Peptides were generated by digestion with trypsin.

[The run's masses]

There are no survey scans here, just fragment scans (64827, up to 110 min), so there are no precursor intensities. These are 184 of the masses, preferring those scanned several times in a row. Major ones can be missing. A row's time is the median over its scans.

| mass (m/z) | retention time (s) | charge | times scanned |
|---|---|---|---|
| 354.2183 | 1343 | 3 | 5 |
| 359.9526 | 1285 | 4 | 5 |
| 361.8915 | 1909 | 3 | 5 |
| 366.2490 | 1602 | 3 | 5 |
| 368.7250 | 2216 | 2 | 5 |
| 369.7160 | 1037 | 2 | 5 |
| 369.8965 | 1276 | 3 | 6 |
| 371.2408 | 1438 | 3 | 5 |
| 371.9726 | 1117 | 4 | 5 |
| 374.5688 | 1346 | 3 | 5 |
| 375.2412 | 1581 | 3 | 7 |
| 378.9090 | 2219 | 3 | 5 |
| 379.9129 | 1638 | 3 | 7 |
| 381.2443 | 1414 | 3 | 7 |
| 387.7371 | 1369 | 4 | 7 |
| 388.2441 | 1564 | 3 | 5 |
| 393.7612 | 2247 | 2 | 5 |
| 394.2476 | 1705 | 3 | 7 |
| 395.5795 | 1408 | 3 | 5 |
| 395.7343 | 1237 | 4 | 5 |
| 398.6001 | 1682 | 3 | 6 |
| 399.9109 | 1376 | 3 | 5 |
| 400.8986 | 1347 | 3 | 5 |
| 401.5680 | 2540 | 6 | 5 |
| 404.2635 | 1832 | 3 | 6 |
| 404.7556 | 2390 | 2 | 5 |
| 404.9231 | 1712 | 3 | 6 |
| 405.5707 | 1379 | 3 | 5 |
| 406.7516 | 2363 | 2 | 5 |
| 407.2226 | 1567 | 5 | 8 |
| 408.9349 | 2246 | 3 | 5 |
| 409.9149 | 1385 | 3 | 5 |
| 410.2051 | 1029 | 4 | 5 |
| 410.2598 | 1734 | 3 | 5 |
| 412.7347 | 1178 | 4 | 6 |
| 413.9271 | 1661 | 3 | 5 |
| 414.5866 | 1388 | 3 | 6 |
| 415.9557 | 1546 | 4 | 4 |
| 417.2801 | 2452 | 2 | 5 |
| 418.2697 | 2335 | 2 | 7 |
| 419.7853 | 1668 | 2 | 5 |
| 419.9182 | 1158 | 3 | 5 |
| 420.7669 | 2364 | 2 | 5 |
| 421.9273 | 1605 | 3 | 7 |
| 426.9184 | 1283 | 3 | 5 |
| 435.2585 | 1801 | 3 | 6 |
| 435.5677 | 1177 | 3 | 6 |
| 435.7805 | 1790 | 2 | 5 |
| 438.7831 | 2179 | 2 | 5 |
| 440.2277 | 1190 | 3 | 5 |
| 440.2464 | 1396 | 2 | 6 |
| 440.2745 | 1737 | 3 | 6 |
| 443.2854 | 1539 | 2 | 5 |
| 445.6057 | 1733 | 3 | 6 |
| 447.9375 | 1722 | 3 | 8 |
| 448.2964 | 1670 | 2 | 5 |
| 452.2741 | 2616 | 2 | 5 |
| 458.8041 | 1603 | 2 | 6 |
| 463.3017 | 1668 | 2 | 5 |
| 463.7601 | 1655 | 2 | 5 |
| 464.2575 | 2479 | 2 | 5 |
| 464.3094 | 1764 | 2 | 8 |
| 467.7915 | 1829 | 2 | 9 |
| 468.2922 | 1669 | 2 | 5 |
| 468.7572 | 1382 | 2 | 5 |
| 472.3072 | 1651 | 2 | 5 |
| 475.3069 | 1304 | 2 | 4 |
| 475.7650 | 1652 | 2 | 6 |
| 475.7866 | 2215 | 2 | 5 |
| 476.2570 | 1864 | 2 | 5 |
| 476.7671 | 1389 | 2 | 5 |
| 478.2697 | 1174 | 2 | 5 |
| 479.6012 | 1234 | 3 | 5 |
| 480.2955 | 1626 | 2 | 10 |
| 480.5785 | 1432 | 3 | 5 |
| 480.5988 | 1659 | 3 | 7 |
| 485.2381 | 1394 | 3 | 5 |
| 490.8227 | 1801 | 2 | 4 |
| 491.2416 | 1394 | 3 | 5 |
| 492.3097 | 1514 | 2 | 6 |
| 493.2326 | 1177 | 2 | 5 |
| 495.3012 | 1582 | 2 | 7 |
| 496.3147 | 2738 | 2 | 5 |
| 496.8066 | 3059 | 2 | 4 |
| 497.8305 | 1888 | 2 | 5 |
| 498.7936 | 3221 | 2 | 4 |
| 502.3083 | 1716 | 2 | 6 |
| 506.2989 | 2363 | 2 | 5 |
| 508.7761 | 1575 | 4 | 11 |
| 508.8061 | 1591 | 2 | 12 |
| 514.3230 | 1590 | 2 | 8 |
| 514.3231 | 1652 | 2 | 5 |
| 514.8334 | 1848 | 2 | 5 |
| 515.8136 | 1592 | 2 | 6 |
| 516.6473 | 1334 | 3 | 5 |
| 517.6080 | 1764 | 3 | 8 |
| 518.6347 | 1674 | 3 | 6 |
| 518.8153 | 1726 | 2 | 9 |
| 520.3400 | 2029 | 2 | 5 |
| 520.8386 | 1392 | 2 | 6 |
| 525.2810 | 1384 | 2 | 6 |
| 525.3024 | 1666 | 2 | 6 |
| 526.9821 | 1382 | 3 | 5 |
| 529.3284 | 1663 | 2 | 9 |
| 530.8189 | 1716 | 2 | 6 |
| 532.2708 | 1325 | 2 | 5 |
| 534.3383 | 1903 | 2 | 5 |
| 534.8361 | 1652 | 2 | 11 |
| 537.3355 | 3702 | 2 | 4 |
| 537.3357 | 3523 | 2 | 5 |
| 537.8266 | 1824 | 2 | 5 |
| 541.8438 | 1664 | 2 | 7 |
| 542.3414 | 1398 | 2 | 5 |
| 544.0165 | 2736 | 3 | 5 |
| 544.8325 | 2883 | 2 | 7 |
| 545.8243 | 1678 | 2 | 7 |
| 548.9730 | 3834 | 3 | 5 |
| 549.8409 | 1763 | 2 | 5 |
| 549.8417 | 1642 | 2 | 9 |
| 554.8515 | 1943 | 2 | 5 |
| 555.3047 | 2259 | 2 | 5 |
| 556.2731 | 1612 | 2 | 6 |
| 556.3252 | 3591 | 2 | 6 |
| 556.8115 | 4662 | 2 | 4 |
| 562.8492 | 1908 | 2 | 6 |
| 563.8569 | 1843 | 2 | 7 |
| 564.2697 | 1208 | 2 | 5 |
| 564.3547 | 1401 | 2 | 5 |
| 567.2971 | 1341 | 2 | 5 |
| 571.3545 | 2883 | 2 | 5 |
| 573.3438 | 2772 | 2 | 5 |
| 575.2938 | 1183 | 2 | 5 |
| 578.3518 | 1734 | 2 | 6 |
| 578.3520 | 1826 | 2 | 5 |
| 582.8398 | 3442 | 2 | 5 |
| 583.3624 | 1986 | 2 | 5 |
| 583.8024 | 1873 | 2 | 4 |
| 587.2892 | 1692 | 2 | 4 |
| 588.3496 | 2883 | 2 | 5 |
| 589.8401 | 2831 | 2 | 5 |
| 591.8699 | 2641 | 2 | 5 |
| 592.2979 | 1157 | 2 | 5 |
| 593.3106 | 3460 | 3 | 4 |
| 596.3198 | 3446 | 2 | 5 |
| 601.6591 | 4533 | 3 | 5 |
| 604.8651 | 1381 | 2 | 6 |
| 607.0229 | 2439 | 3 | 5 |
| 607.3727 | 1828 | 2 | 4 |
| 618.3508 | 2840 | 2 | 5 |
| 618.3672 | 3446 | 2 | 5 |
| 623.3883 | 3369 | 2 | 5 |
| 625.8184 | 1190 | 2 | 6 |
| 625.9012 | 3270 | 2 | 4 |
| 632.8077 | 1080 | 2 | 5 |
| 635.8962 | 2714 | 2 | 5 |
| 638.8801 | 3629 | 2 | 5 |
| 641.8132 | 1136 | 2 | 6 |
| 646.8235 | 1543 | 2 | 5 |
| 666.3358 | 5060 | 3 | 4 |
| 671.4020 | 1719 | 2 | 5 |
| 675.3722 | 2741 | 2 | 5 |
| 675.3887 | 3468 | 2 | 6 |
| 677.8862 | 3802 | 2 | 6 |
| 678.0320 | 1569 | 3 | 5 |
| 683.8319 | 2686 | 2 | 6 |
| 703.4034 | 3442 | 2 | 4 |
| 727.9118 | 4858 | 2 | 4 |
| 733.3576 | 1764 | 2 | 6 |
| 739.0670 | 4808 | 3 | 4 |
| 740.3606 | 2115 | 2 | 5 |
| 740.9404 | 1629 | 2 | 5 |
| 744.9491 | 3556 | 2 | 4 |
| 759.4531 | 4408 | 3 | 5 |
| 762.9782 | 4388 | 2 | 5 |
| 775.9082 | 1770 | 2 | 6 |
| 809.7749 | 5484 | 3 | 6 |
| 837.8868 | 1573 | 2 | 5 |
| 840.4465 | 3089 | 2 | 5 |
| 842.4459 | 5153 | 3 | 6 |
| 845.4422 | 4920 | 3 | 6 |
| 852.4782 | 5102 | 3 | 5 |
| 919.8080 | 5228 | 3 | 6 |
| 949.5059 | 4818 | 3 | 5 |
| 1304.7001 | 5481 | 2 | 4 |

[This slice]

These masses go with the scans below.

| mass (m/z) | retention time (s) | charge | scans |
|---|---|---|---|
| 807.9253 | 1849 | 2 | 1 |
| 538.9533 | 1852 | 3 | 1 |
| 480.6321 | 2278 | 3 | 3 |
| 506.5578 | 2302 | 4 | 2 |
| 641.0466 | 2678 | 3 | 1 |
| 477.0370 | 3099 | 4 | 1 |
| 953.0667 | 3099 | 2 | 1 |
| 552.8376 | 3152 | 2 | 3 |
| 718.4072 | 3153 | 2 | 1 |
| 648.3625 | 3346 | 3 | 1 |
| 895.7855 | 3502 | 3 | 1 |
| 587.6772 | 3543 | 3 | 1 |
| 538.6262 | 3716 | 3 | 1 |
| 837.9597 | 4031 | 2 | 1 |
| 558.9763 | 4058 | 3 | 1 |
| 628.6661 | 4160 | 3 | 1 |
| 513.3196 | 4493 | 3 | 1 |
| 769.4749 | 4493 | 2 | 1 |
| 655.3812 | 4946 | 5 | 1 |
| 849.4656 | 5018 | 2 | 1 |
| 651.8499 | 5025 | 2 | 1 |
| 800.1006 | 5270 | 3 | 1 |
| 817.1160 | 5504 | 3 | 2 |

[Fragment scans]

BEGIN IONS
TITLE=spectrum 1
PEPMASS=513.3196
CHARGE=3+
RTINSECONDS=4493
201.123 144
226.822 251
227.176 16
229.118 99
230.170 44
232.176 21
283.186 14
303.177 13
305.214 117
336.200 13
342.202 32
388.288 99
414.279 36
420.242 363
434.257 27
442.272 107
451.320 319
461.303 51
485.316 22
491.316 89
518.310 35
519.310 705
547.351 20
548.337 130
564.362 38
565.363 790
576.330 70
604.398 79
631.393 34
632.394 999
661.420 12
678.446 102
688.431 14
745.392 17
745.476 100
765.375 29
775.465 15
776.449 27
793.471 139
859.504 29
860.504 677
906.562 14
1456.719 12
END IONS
Call: (tmtpro)-DVLLDINK(tmtpro), probability 99%
Peak assignments:
| m/z | ion |
|---|---|
| 201.123 | int LD-CO |
| 227.176 | int LL |
| 229.118 | int LD |
| 283.186 | y2^2+ |
| 305.214 | whole tag |
| 342.202 | int LLD |
| 420.242 | b1 |
| 451.320 | y1 |
| 491.316 | a2 |
| 519.310 | b2 |
| 547.351 | y2-H2O |
| 548.337 | y2-NH3 |
| 565.363 | y2 |
| 604.398 | a3 |
| 632.394 | b3 |
| 661.420 | y3-NH3 |
| 678.446 | y3 |
| 745.476 | b4 |
| 775.465 | y4-H2O |
| 776.449 | y4-NH3 |
| 793.471 | y4 |
| 860.504 | b5 |
| 906.562 | y5 |

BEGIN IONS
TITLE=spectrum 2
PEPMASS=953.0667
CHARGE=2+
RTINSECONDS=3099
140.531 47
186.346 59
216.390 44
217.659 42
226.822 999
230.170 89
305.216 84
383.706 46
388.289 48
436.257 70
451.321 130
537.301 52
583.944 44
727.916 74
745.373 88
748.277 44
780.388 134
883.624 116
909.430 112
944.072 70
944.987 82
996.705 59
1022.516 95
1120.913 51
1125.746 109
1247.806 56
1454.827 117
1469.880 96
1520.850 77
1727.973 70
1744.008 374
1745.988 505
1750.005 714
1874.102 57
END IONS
Call: (tmtpro)-MTQDELK(tmtpro)K(tmtpro), probability 99%
Peak assignments:
| m/z | ion |
|---|---|
| 305.216 | whole tag |
| 436.257 | b1 |
| 451.321 | y1 |
| 537.301 | b2 |
| 727.916 | b7^2+ |
| 780.388 | b4 |
| 883.624 | y2 |
| 909.430 | b5 |
| 944.072 | precursor-H2O^2+ |
| 996.705 | y3 |
| 1022.516 | b6 |
| 1125.746 | y4 |
| 1454.827 | b7 |
| 1469.880 | y7 |

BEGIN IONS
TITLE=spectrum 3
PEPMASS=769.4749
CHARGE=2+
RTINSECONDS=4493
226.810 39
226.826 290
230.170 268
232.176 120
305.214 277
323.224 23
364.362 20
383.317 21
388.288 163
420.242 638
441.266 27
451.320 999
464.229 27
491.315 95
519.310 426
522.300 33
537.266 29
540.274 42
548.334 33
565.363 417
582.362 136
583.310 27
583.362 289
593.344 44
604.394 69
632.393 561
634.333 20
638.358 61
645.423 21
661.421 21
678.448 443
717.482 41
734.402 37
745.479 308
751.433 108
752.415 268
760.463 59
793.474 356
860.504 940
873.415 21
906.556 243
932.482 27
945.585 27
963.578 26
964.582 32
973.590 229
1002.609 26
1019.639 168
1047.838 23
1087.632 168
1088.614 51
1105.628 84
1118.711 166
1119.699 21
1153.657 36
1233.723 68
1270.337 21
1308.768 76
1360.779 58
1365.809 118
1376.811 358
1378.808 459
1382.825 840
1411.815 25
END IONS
Same neutral mass as scan 1, at another charge and at about the same time. Recurring here: that scan's b3, b4, b5, y1, y2, y3, y4 and y5.
Call: (tmtpro)-DVLLDINK(tmtpro), probability 99%
Peak assignments:
| m/z | ion |
|---|---|
| 305.214 | whole tag |
| 420.242 | b1 |
| 451.320 | y1 |
| 491.315 | a2 |
| 519.310 | b2 |
| 548.334 | y2-NH3 |
| 565.363 | y2 |
| 604.394 | a3 |
| 632.393 | b3 |
| 661.421 | y3-NH3 |
| 678.448 | y3 |
| 717.482 | a4 |
| 745.479 | b4 |
| 793.474 | y4 |
| 860.504 | b5 |
| 906.556 | y5 |
| 973.590 | b6 |
| 1002.609 | y6-NH3 |
| 1019.639 | y6 |
| 1087.632 | b7 |
| 1118.711 | y7 |

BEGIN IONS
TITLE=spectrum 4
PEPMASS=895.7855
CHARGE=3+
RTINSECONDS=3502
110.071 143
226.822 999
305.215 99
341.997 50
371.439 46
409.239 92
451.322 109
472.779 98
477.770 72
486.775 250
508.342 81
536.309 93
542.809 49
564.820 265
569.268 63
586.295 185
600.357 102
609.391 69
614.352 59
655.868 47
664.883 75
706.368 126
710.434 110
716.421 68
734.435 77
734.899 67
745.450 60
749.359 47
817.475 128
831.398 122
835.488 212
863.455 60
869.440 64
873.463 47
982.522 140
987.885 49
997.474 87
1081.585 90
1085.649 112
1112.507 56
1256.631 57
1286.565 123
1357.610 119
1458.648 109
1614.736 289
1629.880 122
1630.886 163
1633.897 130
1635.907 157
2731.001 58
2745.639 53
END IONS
Call: (tmtpro)-SIGATTHVGVTASSDTFYPGQER, probability 99%
Peak assignments:
| m/z | ion |
|---|---|
| 110.071 | imm. H |
| 305.215 | whole tag |
| 477.770 | b7-H2O^2+ |
| 486.775 | b7^2+ |
| 536.309 | b8^2+ |
| 564.820 | b9^2+ |
| 569.268 | y5-NH3 |
| 586.295 | y5 |
| 614.352 | b10^2+ |
| 655.868 | b11-H2O^2+ |
| 664.883 | b11^2+ |
| 716.421 | b5-H2O |
| 734.435 | b5 |
| 734.899 | b13-H2O^2+ |
| 749.359 | y6 |
| 817.475 | b6-H2O |
| 835.488 | b6 |
| 997.474 | y8 |
| 1112.507 | y9 |
| 1286.565 | y11 |
| 1357.610 | y12 |
| 1458.648 | y13 |
| 1614.736 | y15 |
Another precursor seems to contribute: (tmtpro)-SQADYLVTTGK(tmtpro)/2 at m/z 896.01, with y1 451.322, y2 508.342, y3 609.391, b4 706.368, y4 710.434, b6 982.522, b7 1081.585, y7 1085.649

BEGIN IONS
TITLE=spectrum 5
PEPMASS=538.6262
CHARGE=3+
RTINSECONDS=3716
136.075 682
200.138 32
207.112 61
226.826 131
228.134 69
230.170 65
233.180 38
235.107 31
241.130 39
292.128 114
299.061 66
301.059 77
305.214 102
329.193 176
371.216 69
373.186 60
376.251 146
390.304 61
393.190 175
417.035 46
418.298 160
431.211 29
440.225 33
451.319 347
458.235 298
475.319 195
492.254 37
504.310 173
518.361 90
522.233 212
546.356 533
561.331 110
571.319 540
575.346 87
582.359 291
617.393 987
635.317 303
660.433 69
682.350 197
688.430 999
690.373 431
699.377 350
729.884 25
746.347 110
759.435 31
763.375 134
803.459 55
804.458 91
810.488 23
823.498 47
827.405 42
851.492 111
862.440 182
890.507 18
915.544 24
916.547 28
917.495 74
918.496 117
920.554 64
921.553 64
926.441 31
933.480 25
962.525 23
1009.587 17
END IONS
Call: (tmtpro)-IGAAAYQLEAM(ox)R, probability 99%
Peak assignments:
| m/z | ion |
|---|---|
| 136.075 | imm. Y |
| 207.112 | int AY-CO |
| 235.107 | int AY |
| 292.128 | int YQ |
| 305.214 | whole tag |
| 329.193 | y3-CH4SO |
| 373.186 | y6-H2O^2+ |
| 390.304 | a1 |
| 393.190 | y3 |
| 418.298 | b1 |
| 458.235 | y4-CH4SO |
| 475.319 | b2 |
| 518.361 | a3 |
| 522.233 | y4 |
| 546.356 | b3 |
| 571.319 | y5-CH4SO |
| 617.393 | b4 |
| 635.317 | y5 |
| 660.433 | a5 |
| 688.430 | b5 |
| 699.377 | y6-CH4SO |
| 746.347 | y6-NH3 |
| 763.375 | y6 |
| 823.498 | a6 |
| 851.492 | b6 |
| 862.440 | y7-CH4SO |
| 926.441 | y7 |
| 933.480 | y8-CH4SO |
| 962.525 | b7-NH3 |
Another precursor seems to contribute: (tmtpro)-AQGEINIMK(tmtpro)/3 at m/z 537.98, with y1 451.319, b2 504.310, b3 561.331, y2 582.359, b4 690.373, b5 803.459, b6 917.495

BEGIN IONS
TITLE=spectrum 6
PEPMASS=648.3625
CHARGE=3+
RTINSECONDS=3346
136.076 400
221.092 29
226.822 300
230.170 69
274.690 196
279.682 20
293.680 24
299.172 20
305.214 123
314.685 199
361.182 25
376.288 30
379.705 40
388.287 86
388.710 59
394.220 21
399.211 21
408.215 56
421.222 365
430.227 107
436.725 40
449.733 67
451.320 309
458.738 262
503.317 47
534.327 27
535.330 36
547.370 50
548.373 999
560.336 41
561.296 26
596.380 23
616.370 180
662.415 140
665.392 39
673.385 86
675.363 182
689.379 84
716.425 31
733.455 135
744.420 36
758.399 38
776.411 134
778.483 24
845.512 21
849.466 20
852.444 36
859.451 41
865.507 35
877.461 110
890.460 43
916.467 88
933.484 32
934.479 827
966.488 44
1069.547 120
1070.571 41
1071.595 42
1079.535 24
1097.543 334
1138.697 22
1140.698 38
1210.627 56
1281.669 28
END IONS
Call: (tmtpro)-PTGDTTGYLANPK(tmtpro), probability 99%
Peak assignments:
| m/z | ion |
|---|---|
| 136.076 | imm. Y |
| 221.092 | int GY |
| 274.690 | y2^2+ |
| 299.172 | int LAN |
| 305.214 | whole tag |
| 451.320 | y1 |
| 503.317 | b2 |
| 548.373 | y2 |
| 560.336 | b3 |
| 662.415 | y3 |
| 675.363 | b4 |
| 716.425 | y4-NH3 |
| 733.455 | y4 |
| 758.399 | b5-H2O |
| 776.411 | b5 |
| 849.466 | a6 |
| 859.451 | b6-H2O |
| 877.461 | b6 |
| 916.467 | b7-H2O |
| 934.479 | b7 |
| 1069.547 | a8 |
| 1079.535 | b8-H2O |
| 1097.543 | b8 |
| 1210.627 | b9 |
| 1281.669 | b10 |

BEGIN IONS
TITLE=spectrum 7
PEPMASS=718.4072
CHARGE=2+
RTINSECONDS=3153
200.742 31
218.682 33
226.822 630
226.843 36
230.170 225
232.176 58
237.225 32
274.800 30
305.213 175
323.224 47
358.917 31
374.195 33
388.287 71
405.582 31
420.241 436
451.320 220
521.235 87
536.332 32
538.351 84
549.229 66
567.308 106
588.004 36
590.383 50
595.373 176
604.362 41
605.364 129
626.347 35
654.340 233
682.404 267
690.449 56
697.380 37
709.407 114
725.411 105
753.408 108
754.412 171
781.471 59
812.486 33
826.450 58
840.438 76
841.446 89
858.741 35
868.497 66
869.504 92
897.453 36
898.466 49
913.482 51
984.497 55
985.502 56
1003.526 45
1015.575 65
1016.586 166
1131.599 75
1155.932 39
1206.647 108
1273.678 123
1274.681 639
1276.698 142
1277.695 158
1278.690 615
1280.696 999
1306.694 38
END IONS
Call: (tmtpro)-DFSVSGSK(tmtpro) with an M+1 precursor, probability 90%
Peak assignments:
| m/z | ion |
|---|---|
| 305.213 | whole tag |
| 420.241 | b1 |
| 451.320 | y1 |
| 538.351 | y2 |
| 567.308 | b2 |
| 595.373 | y3 |
| 626.347 | a3 |
| 654.340 | b3 |
| 682.404 | y4 |
| 725.411 | a4 |
| 753.408 | b4 |
| 754.412 | b4 isotope |
| 781.471 | y5 |
| 840.438 | b5 |
| 841.446 | b5 isotope |
| 868.497 | y6 |
| 869.504 | y6 isotope |
| 897.453 | b6 |
| 984.497 | b7 |
| 985.502 | b7 isotope |
| 1015.575 | y7 |
| 1016.586 | y7 isotope |

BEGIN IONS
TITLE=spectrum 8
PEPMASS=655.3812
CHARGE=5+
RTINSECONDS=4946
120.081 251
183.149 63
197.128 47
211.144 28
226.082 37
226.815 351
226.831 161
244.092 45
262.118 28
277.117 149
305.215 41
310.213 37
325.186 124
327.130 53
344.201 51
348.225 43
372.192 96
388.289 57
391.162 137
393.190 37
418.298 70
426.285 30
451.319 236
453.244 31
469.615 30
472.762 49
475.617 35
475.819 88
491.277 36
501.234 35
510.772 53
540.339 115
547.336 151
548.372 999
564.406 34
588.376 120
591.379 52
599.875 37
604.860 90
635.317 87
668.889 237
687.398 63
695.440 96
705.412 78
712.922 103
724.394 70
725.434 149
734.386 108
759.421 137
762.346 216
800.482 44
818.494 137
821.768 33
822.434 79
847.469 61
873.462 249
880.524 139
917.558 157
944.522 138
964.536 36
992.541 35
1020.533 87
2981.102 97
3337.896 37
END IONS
Call: (tmtpro)-NK(tmtpro)VEEQLVGENPEGLVDLIHK(tmtpro), probability 99%
Peak assignments:
| m/z | ion |
|---|---|
| 305.215 | whole tag |
| 426.285 | b2^2+ |
| 451.319 | y1 |
| 475.617 | y10^3+ |
| 475.819 | b3^2+ |
| 540.339 | b4^2+ |
| 588.376 | y2 |
| 599.875 | y8^2+ |
| 604.860 | b5^2+ |
| 668.889 | b6^2+ |
| 712.922 | y10^2+ |
| 725.434 | b7^2+ |
| 964.536 | b12-H2O^2+ |

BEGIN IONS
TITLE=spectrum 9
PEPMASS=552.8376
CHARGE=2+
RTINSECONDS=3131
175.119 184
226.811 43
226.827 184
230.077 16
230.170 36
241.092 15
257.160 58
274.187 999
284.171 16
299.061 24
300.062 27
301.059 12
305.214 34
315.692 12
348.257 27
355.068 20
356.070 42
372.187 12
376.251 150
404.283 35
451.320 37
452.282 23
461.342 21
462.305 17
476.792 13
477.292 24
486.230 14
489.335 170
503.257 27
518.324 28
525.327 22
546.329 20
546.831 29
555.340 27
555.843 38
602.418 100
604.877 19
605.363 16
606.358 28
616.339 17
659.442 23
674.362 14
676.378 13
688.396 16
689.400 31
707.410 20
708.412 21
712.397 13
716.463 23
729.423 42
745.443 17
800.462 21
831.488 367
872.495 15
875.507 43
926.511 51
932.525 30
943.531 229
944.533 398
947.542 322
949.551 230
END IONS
Call: (tmtpro)-ALIGGDVR, probability 99%
Peak assignments:
| m/z | ion |
|---|---|
| 175.119 | y1 |
| 230.077 | int GGD |
| 257.160 | y2-NH3 |
| 274.187 | y2 |
| 305.214 | whole tag |
| 348.257 | a1 |
| 372.187 | y3-NH3 |
| 376.251 | b1 |
| 461.342 | a2 |
| 486.230 | y5-NH3 |
| 489.335 | b2 |
| 503.257 | y5 |
| 602.418 | b3 |
| 616.339 | y6 |
| 659.442 | b4 |
| 712.397 | y7-NH3 |
| 716.463 | b5 |
| 729.423 | y7 |
| 831.488 | b6 |

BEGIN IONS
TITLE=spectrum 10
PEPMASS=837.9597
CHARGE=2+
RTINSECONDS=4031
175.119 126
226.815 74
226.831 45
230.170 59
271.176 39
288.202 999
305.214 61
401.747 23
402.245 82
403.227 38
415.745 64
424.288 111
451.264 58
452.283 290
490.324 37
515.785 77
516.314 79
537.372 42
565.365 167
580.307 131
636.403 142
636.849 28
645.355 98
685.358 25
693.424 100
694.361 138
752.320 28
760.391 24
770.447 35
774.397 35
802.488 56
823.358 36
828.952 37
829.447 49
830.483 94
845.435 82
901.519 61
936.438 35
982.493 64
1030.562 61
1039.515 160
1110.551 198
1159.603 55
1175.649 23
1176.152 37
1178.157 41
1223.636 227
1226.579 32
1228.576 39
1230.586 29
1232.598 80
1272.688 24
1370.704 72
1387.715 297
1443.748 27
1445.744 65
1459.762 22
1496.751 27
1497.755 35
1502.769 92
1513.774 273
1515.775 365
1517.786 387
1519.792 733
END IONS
Call: (tmtpro)-FLAGHAEELDLR, probability 99%
Peak assignments:
| m/z | ion |
|---|---|
| 175.119 | y1 |
| 271.176 | y2-NH3 |
| 288.202 | y2 |
| 305.214 | whole tag |
| 403.227 | y3 |
| 424.288 | a1 |
| 451.264 | b6^2+ |
| 452.283 | b1 |
| 515.785 | b7^2+ |
| 516.314 | y4 |
| 537.372 | a2 |
| 565.365 | b2 |
| 580.307 | b8^2+ |
| 636.403 | b3 |
| 636.849 | b9^2+ |
| 645.355 | y5 |
| 685.358 | b10-H2O^2+ |
| 693.424 | b4 |
| 694.361 | b10^2+ |
| 774.397 | y6 |
| 802.488 | a5 |
| 828.952 | precursor-H2O^2+ |
| 829.447 | precursor-NH3^2+ |
| 830.483 | b5 |
| 845.435 | y7 |
| 901.519 | b6 |
| 982.493 | y8 |
| 1030.562 | b7 |
| 1039.515 | y9 |
| 1110.551 | y10 |
| 1159.603 | b8 |
| 1223.636 | y11 |
| 1272.688 | b9 |
| 1387.715 | b10 |

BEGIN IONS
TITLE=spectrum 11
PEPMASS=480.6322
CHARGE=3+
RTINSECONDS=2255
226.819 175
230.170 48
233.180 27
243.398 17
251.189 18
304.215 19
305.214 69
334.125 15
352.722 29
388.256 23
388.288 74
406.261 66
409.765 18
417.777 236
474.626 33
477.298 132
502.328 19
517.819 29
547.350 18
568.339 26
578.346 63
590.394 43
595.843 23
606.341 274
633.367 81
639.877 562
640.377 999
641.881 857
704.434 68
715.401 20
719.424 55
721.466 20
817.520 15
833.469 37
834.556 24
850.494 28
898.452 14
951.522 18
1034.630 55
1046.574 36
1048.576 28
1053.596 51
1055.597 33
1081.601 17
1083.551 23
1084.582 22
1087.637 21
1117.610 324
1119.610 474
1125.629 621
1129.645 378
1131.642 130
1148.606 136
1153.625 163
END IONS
Call: (tmtpro)-TAELNK(tmtpro)R, probability 99%
Peak assignments:
| m/z | ion |
|---|---|
| 304.215 | y2^2+ |
| 305.214 | whole tag |
| 352.722 | y3-NH3^2+ |
| 406.261 | b1 |
| 417.777 | y4^2+ |
| 474.626 | precursor-H2O^3+ |
| 477.298 | b2 |
| 517.819 | y6^2+ |
| 578.346 | a3 |
| 590.394 | y2-NH3 |
| 606.341 | b3 |
| 704.434 | y3-NH3 |
| 719.424 | b4 |
| 721.466 | y3 |
| 817.520 | y4-NH3 |
| 833.469 | b5 |
| 834.556 | y4 |
| 1034.630 | y6 |

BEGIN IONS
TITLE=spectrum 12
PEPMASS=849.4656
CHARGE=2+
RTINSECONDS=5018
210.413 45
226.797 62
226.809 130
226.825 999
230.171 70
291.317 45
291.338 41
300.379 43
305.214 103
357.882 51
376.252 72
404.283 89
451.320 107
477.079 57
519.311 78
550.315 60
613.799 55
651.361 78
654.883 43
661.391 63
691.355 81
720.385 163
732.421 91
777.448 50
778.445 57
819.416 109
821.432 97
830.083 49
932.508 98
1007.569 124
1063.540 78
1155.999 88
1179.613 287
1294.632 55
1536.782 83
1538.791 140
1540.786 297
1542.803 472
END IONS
Call: (tmtpro)-VDGDQIMYIIAR, probability 99%
Peak assignments:
| m/z | ion |
|---|---|
| 305.214 | whole tag |
| 404.283 | b1 |
| 519.311 | b2 |
| 691.355 | b4 |
| 819.416 | b5 |
| 932.508 | b6 |
| 1007.569 | y8 |
| 1063.540 | b7 |
| 1179.613 | y10 |
| 1294.632 | y11 |

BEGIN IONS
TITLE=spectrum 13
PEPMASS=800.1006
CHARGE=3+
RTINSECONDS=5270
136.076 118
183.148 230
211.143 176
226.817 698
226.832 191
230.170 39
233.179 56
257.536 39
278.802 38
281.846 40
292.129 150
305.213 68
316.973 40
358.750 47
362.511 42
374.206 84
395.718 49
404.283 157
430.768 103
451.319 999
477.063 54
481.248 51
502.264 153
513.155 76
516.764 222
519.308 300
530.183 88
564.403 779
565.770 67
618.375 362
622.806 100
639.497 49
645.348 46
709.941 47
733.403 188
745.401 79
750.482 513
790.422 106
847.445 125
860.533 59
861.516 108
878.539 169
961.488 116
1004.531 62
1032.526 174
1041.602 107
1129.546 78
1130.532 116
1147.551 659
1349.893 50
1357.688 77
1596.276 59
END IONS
Call: (tmtpro)-VDVN(deam)GGNADPLYQWLK(tmtpro), probability 99%
Peak assignments:
| m/z | ion |
|---|---|
| 136.076 | imm. Y |
| 183.148 | int PL-CO |
| 211.143 | int PL |
| 292.129 | int YQ |
| 305.213 | whole tag |
| 374.206 | int PLY |
| 404.283 | b1 |
| 451.319 | y1 |
| 502.264 | int PLYQ |
| 519.308 | b2 |
| 564.403 | y2 |
| 618.375 | b3 |
| 733.403 | b4 |
| 750.482 | y3 |
| 790.422 | b5 |
| 847.445 | b6 |
| 860.533 | y4-H2O |
| 861.516 | y4-NH3 |
| 878.539 | y4 |
| 961.488 | b7 |
| 1004.531 | a8 |
| 1032.526 | b8 |
| 1041.602 | y5 |
| 1129.546 | b9-H2O |
| 1130.532 | b9-NH3 |
| 1147.551 | b9 |
| 1357.688 | b11 |

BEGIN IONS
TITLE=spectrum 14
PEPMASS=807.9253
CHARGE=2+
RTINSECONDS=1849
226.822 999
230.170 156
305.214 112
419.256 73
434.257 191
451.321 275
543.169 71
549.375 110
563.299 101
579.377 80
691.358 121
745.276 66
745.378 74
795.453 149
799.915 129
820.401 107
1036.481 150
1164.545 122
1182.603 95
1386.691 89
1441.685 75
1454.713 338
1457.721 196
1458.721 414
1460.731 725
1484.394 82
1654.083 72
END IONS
Call: (tmtpro)-EEQESEQK(tmtpro), probability 99%
Peak assignments:
| m/z | ion |
|---|---|
| 305.214 | whole tag |
| 434.257 | b1 |
| 451.321 | y1 |
| 563.299 | b2 |
| 579.377 | y2 |
| 691.358 | b3 |
| 795.453 | y4 |
| 820.401 | b4 |
| 1036.481 | b6 |
| 1164.545 | b7 |

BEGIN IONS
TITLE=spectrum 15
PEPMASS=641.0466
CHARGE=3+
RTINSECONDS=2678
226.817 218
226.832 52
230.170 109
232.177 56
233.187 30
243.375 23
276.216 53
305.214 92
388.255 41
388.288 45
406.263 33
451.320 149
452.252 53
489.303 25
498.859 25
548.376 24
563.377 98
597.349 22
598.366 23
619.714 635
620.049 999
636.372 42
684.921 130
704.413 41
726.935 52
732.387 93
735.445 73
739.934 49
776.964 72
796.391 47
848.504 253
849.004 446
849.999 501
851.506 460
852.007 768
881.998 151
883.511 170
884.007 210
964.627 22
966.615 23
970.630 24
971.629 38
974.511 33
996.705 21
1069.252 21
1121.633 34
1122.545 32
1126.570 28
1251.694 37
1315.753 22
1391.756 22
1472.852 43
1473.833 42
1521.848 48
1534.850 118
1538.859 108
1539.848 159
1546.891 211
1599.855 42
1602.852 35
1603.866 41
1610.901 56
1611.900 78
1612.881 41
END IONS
Against scan 2, the neutral mass is about 16.00 Da heavier. The peaks in common include that scan's y1 and y3. Moved by the same mass: that scan's b1 to 452.252, b4 to 796.391.
Call: (tmtpro)-M(ox)TQDELK(tmtpro)K(tmtpro), probability 90%
Peak assignments:
| m/z | ion |
|---|---|
| 305.214 | whole tag |
| 451.320 | y1 |
| 452.252 | b1 |
| 489.303 | b2-CH4SO |
| 498.859 | y3^2+ |
| 563.377 | y4^2+ |
| 619.714 | precursor-CH4SO^3+ |
| 620.049 | precursor-CH4SO^3+ isotope |
| 684.921 | y6^2+ |
| 726.935 | y7-NH3^2+ |
| 732.387 | b4-CH4SO |
| 735.445 | y7^2+ |
| 796.391 | b4 |
| 974.511 | b6-CH4SO |
| 996.705 | y3 |

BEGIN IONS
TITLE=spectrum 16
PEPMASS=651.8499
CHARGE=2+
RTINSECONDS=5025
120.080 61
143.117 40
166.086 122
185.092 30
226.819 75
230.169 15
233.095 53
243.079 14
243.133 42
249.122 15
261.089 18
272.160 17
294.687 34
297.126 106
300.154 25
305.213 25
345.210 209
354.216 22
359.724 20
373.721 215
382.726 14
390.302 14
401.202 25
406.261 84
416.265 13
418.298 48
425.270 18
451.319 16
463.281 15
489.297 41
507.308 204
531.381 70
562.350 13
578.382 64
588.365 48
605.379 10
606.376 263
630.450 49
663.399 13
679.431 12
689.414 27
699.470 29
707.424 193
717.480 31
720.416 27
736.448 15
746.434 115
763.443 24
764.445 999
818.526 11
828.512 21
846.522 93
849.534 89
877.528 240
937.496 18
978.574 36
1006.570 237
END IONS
Call: (tmtpro)-TTVTGIEMF, probability 99%
Peak assignments:
| m/z | ion |
|---|---|
| 120.080 | imm. F |
| 166.086 | y1 |
| 233.095 | int EM-CO |
| 243.079 | int EM-H2O |
| 243.133 | int IE |
| 261.089 | int EM |
| 272.160 | int TGI |
| 297.126 | y2 |
| 300.154 | int GIE |
| 305.213 | whole tag |
| 401.202 | int TGIE |
| 406.261 | b1 |
| 489.297 | b2-H2O |
| 507.308 | b2 |
| 578.382 | a3 |
| 588.365 | b3-H2O |
| 606.376 | b3 |
| 679.431 | a4 |
| 689.414 | b4-H2O |
| 707.424 | b4 |
| 736.448 | a5 |
| 746.434 | b5-H2O |
| 764.445 | b5 |
| 849.534 | a6 |
| 877.528 | b6 |
| 978.574 | a7 |
| 1006.570 | b7 |

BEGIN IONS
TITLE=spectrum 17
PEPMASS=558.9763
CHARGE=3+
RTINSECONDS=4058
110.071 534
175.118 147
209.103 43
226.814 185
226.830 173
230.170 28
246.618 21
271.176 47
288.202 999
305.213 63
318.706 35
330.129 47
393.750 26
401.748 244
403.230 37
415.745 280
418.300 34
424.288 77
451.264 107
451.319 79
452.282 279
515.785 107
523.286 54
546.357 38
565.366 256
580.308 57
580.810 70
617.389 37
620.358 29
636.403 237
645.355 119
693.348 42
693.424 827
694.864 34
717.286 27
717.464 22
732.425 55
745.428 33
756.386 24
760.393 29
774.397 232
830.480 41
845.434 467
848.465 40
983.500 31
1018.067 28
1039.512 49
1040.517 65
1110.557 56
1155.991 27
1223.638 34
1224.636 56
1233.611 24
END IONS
The same neutral mass as scan 10, at another charge and at about the same time. Recurring here: that scan's y2, y3, y5, y6, y7, y9, y10 and y11.
Call: (tmtpro)-FLAGHAEELDLR, probability 99%
Peak assignments:
| m/z | ion |
|---|---|
| 110.071 | imm. H |
| 175.118 | y1 |
| 209.103 | int HA |
| 271.176 | y2-NH3 |
| 288.202 | y2 |
| 305.213 | whole tag |
| 330.129 | int AEE |
| 403.230 | y3 |
| 415.745 | b5^2+ |
| 424.288 | a1 |
| 451.264 | b6^2+ |
| 452.282 | b1 |
| 515.785 | b7^2+ |
| 565.366 | b2 |
| 580.308 | b8^2+ |
| 580.810 | b8^2+ isotope |
| 636.403 | b3 |
| 645.355 | y5 |
| 693.424 | b4 |
| 756.386 | y6-H2O |
| 774.397 | y6 |
| 830.480 | b5 |
| 845.434 | y7 |
| 1039.512 | y9 |
| 1110.557 | y10 |
| 1223.638 | y11 |

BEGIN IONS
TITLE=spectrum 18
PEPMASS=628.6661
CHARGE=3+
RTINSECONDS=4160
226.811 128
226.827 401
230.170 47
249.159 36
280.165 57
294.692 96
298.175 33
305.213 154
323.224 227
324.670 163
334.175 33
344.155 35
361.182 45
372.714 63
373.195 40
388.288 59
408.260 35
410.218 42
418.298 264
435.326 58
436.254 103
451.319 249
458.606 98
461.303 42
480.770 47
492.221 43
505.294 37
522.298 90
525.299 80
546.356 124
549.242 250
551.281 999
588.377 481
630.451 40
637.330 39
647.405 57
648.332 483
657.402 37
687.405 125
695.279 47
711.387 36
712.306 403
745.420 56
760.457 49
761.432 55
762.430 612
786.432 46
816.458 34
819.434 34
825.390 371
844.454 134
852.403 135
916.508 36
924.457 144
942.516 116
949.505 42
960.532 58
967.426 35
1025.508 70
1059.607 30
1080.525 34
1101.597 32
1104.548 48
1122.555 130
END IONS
Call: (tmtpro)-LQTDPTVIYGMGER, probability 99%
Peak assignments:
| m/z | ion |
|---|---|
| 280.165 | int PTV-H2O |
| 298.175 | int PTV |
| 305.213 | whole tag |
| 334.175 | int IYG |
| 344.155 | y3-NH3 |
| 361.182 | y3 |
| 418.298 | b1 |
| 492.221 | y4 |
| 546.356 | b2 |
| 549.242 | y5 |
| 647.405 | b3 |
| 695.279 | y6-NH3 |
| 712.306 | y6 |
| 762.430 | b4 |
| 825.390 | y7 |
| 924.457 | y8 |
| 942.516 | b6-H2O |
| 960.532 | b6 |
| 1025.508 | y9 |
| 1059.607 | b7 |
| 1104.548 | y10-H2O |
| 1122.555 | y10 |

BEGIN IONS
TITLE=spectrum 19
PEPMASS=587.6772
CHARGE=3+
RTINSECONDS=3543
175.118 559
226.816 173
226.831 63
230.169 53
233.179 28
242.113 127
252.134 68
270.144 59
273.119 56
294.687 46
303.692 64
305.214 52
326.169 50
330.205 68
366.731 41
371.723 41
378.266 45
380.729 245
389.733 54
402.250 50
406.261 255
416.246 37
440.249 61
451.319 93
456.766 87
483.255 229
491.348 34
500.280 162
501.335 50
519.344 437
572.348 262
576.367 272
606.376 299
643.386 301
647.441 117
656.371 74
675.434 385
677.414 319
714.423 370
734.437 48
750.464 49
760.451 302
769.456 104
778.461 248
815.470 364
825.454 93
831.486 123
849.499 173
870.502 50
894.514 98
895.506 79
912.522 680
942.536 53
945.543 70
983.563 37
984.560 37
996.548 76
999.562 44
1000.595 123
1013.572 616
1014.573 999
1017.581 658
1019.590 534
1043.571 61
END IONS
Call: (tmtpro)-TISATAPTAAGQVLR, probability 99%
Peak assignments:
| m/z | ion |
|---|---|
| 175.118 | y1 |
| 252.134 | int TAP-H2O |
| 270.144 | int TAP |
| 305.214 | whole tag |
| 378.266 | a1 |
| 406.261 | b1 |
| 456.766 | y9^2+ |
| 491.348 | a2 |
| 501.335 | b2-H2O |
| 519.344 | b2 |
| 572.348 | y5 |
| 606.376 | b3 |
| 643.386 | y6 |
| 677.414 | b4 |
| 714.423 | y7 |
| 750.464 | a5 |
| 760.451 | b5-H2O |
| 778.461 | b5 |
| 815.470 | y8 |
| 831.486 | b6-H2O |
| 849.499 | b6 |
| 894.514 | y9-H2O |
| 912.522 | y9 |
| 983.563 | y10 |
| 984.560 | y10 isotope |
Another precursor seems to contribute: (tmtpro)-TLGVPLDR/2 at m/z 587.86, with y4 500.280, b3 576.367, y6 656.371, b4 675.434, y7 769.456, b7 1000.595

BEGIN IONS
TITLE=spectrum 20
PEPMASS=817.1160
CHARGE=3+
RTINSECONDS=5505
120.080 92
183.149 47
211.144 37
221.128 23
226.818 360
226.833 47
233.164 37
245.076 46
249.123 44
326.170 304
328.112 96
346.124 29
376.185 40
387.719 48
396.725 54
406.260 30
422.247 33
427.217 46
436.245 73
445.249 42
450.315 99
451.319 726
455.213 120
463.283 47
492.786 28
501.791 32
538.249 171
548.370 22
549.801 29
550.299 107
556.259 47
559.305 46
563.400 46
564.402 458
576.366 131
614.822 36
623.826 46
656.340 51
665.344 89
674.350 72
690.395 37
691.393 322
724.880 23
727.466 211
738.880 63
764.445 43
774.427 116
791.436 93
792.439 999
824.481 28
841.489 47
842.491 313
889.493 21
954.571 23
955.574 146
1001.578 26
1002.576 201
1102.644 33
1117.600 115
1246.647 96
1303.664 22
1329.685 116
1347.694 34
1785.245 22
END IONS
Call: (tmtpro)-TGIDTPLDETFLDYLK(tmtpro), probability 99%
Peak assignments:
| m/z | ion |
|---|---|
| 120.080 | imm. F |
| 183.149 | int PL-CO |
| 211.144 | int PL |
| 221.128 | int TF-CO |
| 245.076 | int DE |
| 249.123 | int TF |
| 326.170 | int PLD |
| 328.112 | int DET-H2O |
| 346.124 | int DET |
| 376.185 | int FLD |
| 406.260 | b1 |
| 427.217 | int IDTP |
| 451.319 | y1 |
| 455.213 | int PLDE |
| 463.283 | b2 |
| 548.370 | a3 |
| 556.259 | int PLDET |
| 564.402 | y2 |
| 576.366 | b3 |
| 691.393 | b4 |
| 727.466 | y3 |
| 764.445 | a5 |
| 774.427 | b5-H2O |
| 792.439 | b5 |
| 824.481 | y4-H2O |
| 842.491 | y4 |
| 889.493 | b6 |
| 955.574 | y5 |
| 1002.576 | b7 |
| 1102.644 | y6 |
| 1117.600 | b8 |
| 1246.647 | b9 |
| 1329.685 | b10-H2O |
| 1347.694 | b10 |

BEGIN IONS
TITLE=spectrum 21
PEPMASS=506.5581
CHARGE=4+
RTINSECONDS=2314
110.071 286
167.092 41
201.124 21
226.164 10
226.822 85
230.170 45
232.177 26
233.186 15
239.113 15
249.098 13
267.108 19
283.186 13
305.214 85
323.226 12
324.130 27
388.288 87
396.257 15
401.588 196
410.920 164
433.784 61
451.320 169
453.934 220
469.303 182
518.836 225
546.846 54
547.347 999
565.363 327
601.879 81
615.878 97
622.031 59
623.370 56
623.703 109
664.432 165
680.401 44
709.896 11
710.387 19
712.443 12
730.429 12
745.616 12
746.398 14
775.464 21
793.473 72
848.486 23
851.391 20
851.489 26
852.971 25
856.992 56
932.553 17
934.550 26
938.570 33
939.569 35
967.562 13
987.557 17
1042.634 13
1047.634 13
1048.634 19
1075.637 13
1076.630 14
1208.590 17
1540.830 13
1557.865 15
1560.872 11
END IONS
Call: (tmtpro)-EK(tmtpro)AVGHEVNK(tmtpro), probability 99%
Peak assignments:
| m/z | ion |
|---|---|
| 110.071 | imm. H |
| 226.164 | y1^2+ |
| 239.113 | int HE-CO |
| 249.098 | int HE-H2O |
| 267.108 | int HE |
| 283.186 | y2^2+ |
| 305.214 | whole tag |
| 324.130 | int GHE |
| 410.920 | b6^3+ |
| 433.784 | b2^2+ |
| 451.320 | y1 |
| 453.934 | b7^3+ |
| 469.303 | b3^2+ |
| 518.836 | b4^2+ |
| 547.347 | b5^2+ |
| 565.363 | y2 |
| 615.878 | b6^2+ |
| 664.432 | y3 |
| 680.401 | b7^2+ |
| 775.464 | y4-H2O |
| 793.473 | y4 |
| 987.557 | y6 |

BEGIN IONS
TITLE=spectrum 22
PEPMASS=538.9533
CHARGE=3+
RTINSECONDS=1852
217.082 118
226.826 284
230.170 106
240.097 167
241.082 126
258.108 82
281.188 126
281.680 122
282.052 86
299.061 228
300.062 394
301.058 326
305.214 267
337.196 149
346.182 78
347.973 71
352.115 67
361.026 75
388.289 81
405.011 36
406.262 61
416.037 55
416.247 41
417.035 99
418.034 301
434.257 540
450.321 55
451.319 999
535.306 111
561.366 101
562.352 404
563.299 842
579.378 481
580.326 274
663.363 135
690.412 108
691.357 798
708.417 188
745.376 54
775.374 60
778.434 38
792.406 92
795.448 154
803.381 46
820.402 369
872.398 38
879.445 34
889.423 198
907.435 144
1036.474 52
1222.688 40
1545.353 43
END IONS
The same neutral mass as scan 14, in a different charge state and at about the same time. Recurring here: that scan's b1, b2, b3, b4, b6, y1, y2 and y4.
Call: (tmtpro)-EEQESEQK(tmtpro), probability 99%
Peak assignments:
| m/z | ion |
|---|---|
| 217.082 | int ES |
| 240.097 | int EQ-H2O |
| 258.108 | int EQ |
| 281.680 | y2-NH3^2+ |
| 305.214 | whole tag |
| 406.262 | a1 |
| 434.257 | b1 |
| 451.319 | y1 |
| 535.306 | a2 |
| 561.366 | y2-H2O |
| 562.352 | y2-NH3 |
| 563.299 | b2 |
| 579.378 | y2 |
| 663.363 | a3 |
| 690.412 | y3-H2O |
| 691.357 | b3 |
| 708.417 | y3 |
| 792.406 | a4 |
| 795.448 | y4 |
| 803.381 | b4-NH3 |
| 820.402 | b4 |
| 889.423 | b5-H2O |
| 907.435 | b5 |
| 1036.474 | b6 |

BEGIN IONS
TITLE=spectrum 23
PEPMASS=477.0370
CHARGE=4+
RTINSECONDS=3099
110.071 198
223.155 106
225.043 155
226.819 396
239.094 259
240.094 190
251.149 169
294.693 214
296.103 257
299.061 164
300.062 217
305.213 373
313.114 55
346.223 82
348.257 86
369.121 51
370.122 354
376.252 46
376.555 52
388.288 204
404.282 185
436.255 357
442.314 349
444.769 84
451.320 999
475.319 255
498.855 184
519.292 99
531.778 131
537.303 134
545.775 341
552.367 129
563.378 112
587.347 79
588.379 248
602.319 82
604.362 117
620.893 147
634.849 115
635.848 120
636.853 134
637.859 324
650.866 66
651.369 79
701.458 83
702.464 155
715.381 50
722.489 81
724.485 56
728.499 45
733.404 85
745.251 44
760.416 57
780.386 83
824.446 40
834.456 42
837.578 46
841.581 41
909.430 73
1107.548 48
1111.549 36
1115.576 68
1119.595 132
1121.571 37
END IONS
Same neutral mass as scan 2, in a different charge state and at about the same time. Shared peaks include that scan's b1, b2, b4, b5 and y1.
Call: (tmtpro)-MTQDELK(tmtpro)K(tmtpro), probability 99%
Peak assignments:
| m/z | ion |
|---|---|
| 305.213 | whole tag |
| 436.255 | b1 |
| 442.314 | y2^2+ |
| 451.320 | y1 |
| 498.855 | y3^2+ |
| 519.292 | b2-H2O |
| 537.303 | b2 |
| 563.378 | y4^2+ |
| 620.893 | y5^2+ |
| 780.386 | b4 |
| 909.430 | b5 |

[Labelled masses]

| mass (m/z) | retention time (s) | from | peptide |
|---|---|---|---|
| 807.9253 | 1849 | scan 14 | (tmtpro)-EEQESEQK(tmtpro) |
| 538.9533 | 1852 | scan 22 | (tmtpro)-EEQESEQK(tmtpro) |
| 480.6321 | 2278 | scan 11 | (tmtpro)-TAELNK(tmtpro)R |
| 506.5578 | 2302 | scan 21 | (tmtpro)-EK(tmtpro)AVGHEVNK(tmtpro) |
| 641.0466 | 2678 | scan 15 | (tmtpro)-M(ox)TQDELK(tmtpro)K(tmtpro) |
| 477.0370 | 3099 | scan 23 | (tmtpro)-MTQDELK(tmtpro)K(tmtpro) |
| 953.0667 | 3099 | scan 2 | (tmtpro)-MTQDELK(tmtpro)K(tmtpro) |
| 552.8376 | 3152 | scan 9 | (tmtpro)-ALIGGDVR |
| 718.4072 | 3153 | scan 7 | (tmtpro)-DFSVSGSK(tmtpro) with an M+1 precursor |
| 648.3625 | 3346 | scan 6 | (tmtpro)-PTGDTTGYLANPK(tmtpro) |
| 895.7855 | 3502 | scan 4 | (tmtpro)-SIGATTHVGVTASSDTFYPGQER |
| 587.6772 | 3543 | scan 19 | (tmtpro)-TISATAPTAAGQVLR |
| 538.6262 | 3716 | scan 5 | (tmtpro)-IGAAAYQLEAM(ox)R |
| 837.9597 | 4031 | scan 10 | (tmtpro)-FLAGHAEELDLR |
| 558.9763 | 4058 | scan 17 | (tmtpro)-FLAGHAEELDLR |
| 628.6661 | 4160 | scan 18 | (tmtpro)-LQTDPTVIYGMGER |
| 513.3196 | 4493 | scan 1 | (tmtpro)-DVLLDINK(tmtpro) |
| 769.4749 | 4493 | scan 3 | (tmtpro)-DVLLDINK(tmtpro) |
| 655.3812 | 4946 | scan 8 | (tmtpro)-NK(tmtpro)VEEQLVGENPEGLVDLIHK(tmtpro) |
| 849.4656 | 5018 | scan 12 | (tmtpro)-VDGDQIMYIIAR |
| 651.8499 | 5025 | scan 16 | (tmtpro)-TTVTGIEMF |
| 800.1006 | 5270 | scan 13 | (tmtpro)-VDVN(deam)GGNADPLYQWLK(tmtpro) |
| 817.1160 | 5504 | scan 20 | (tmtpro)-TGIDTPLDETFLDYLK(tmtpro) |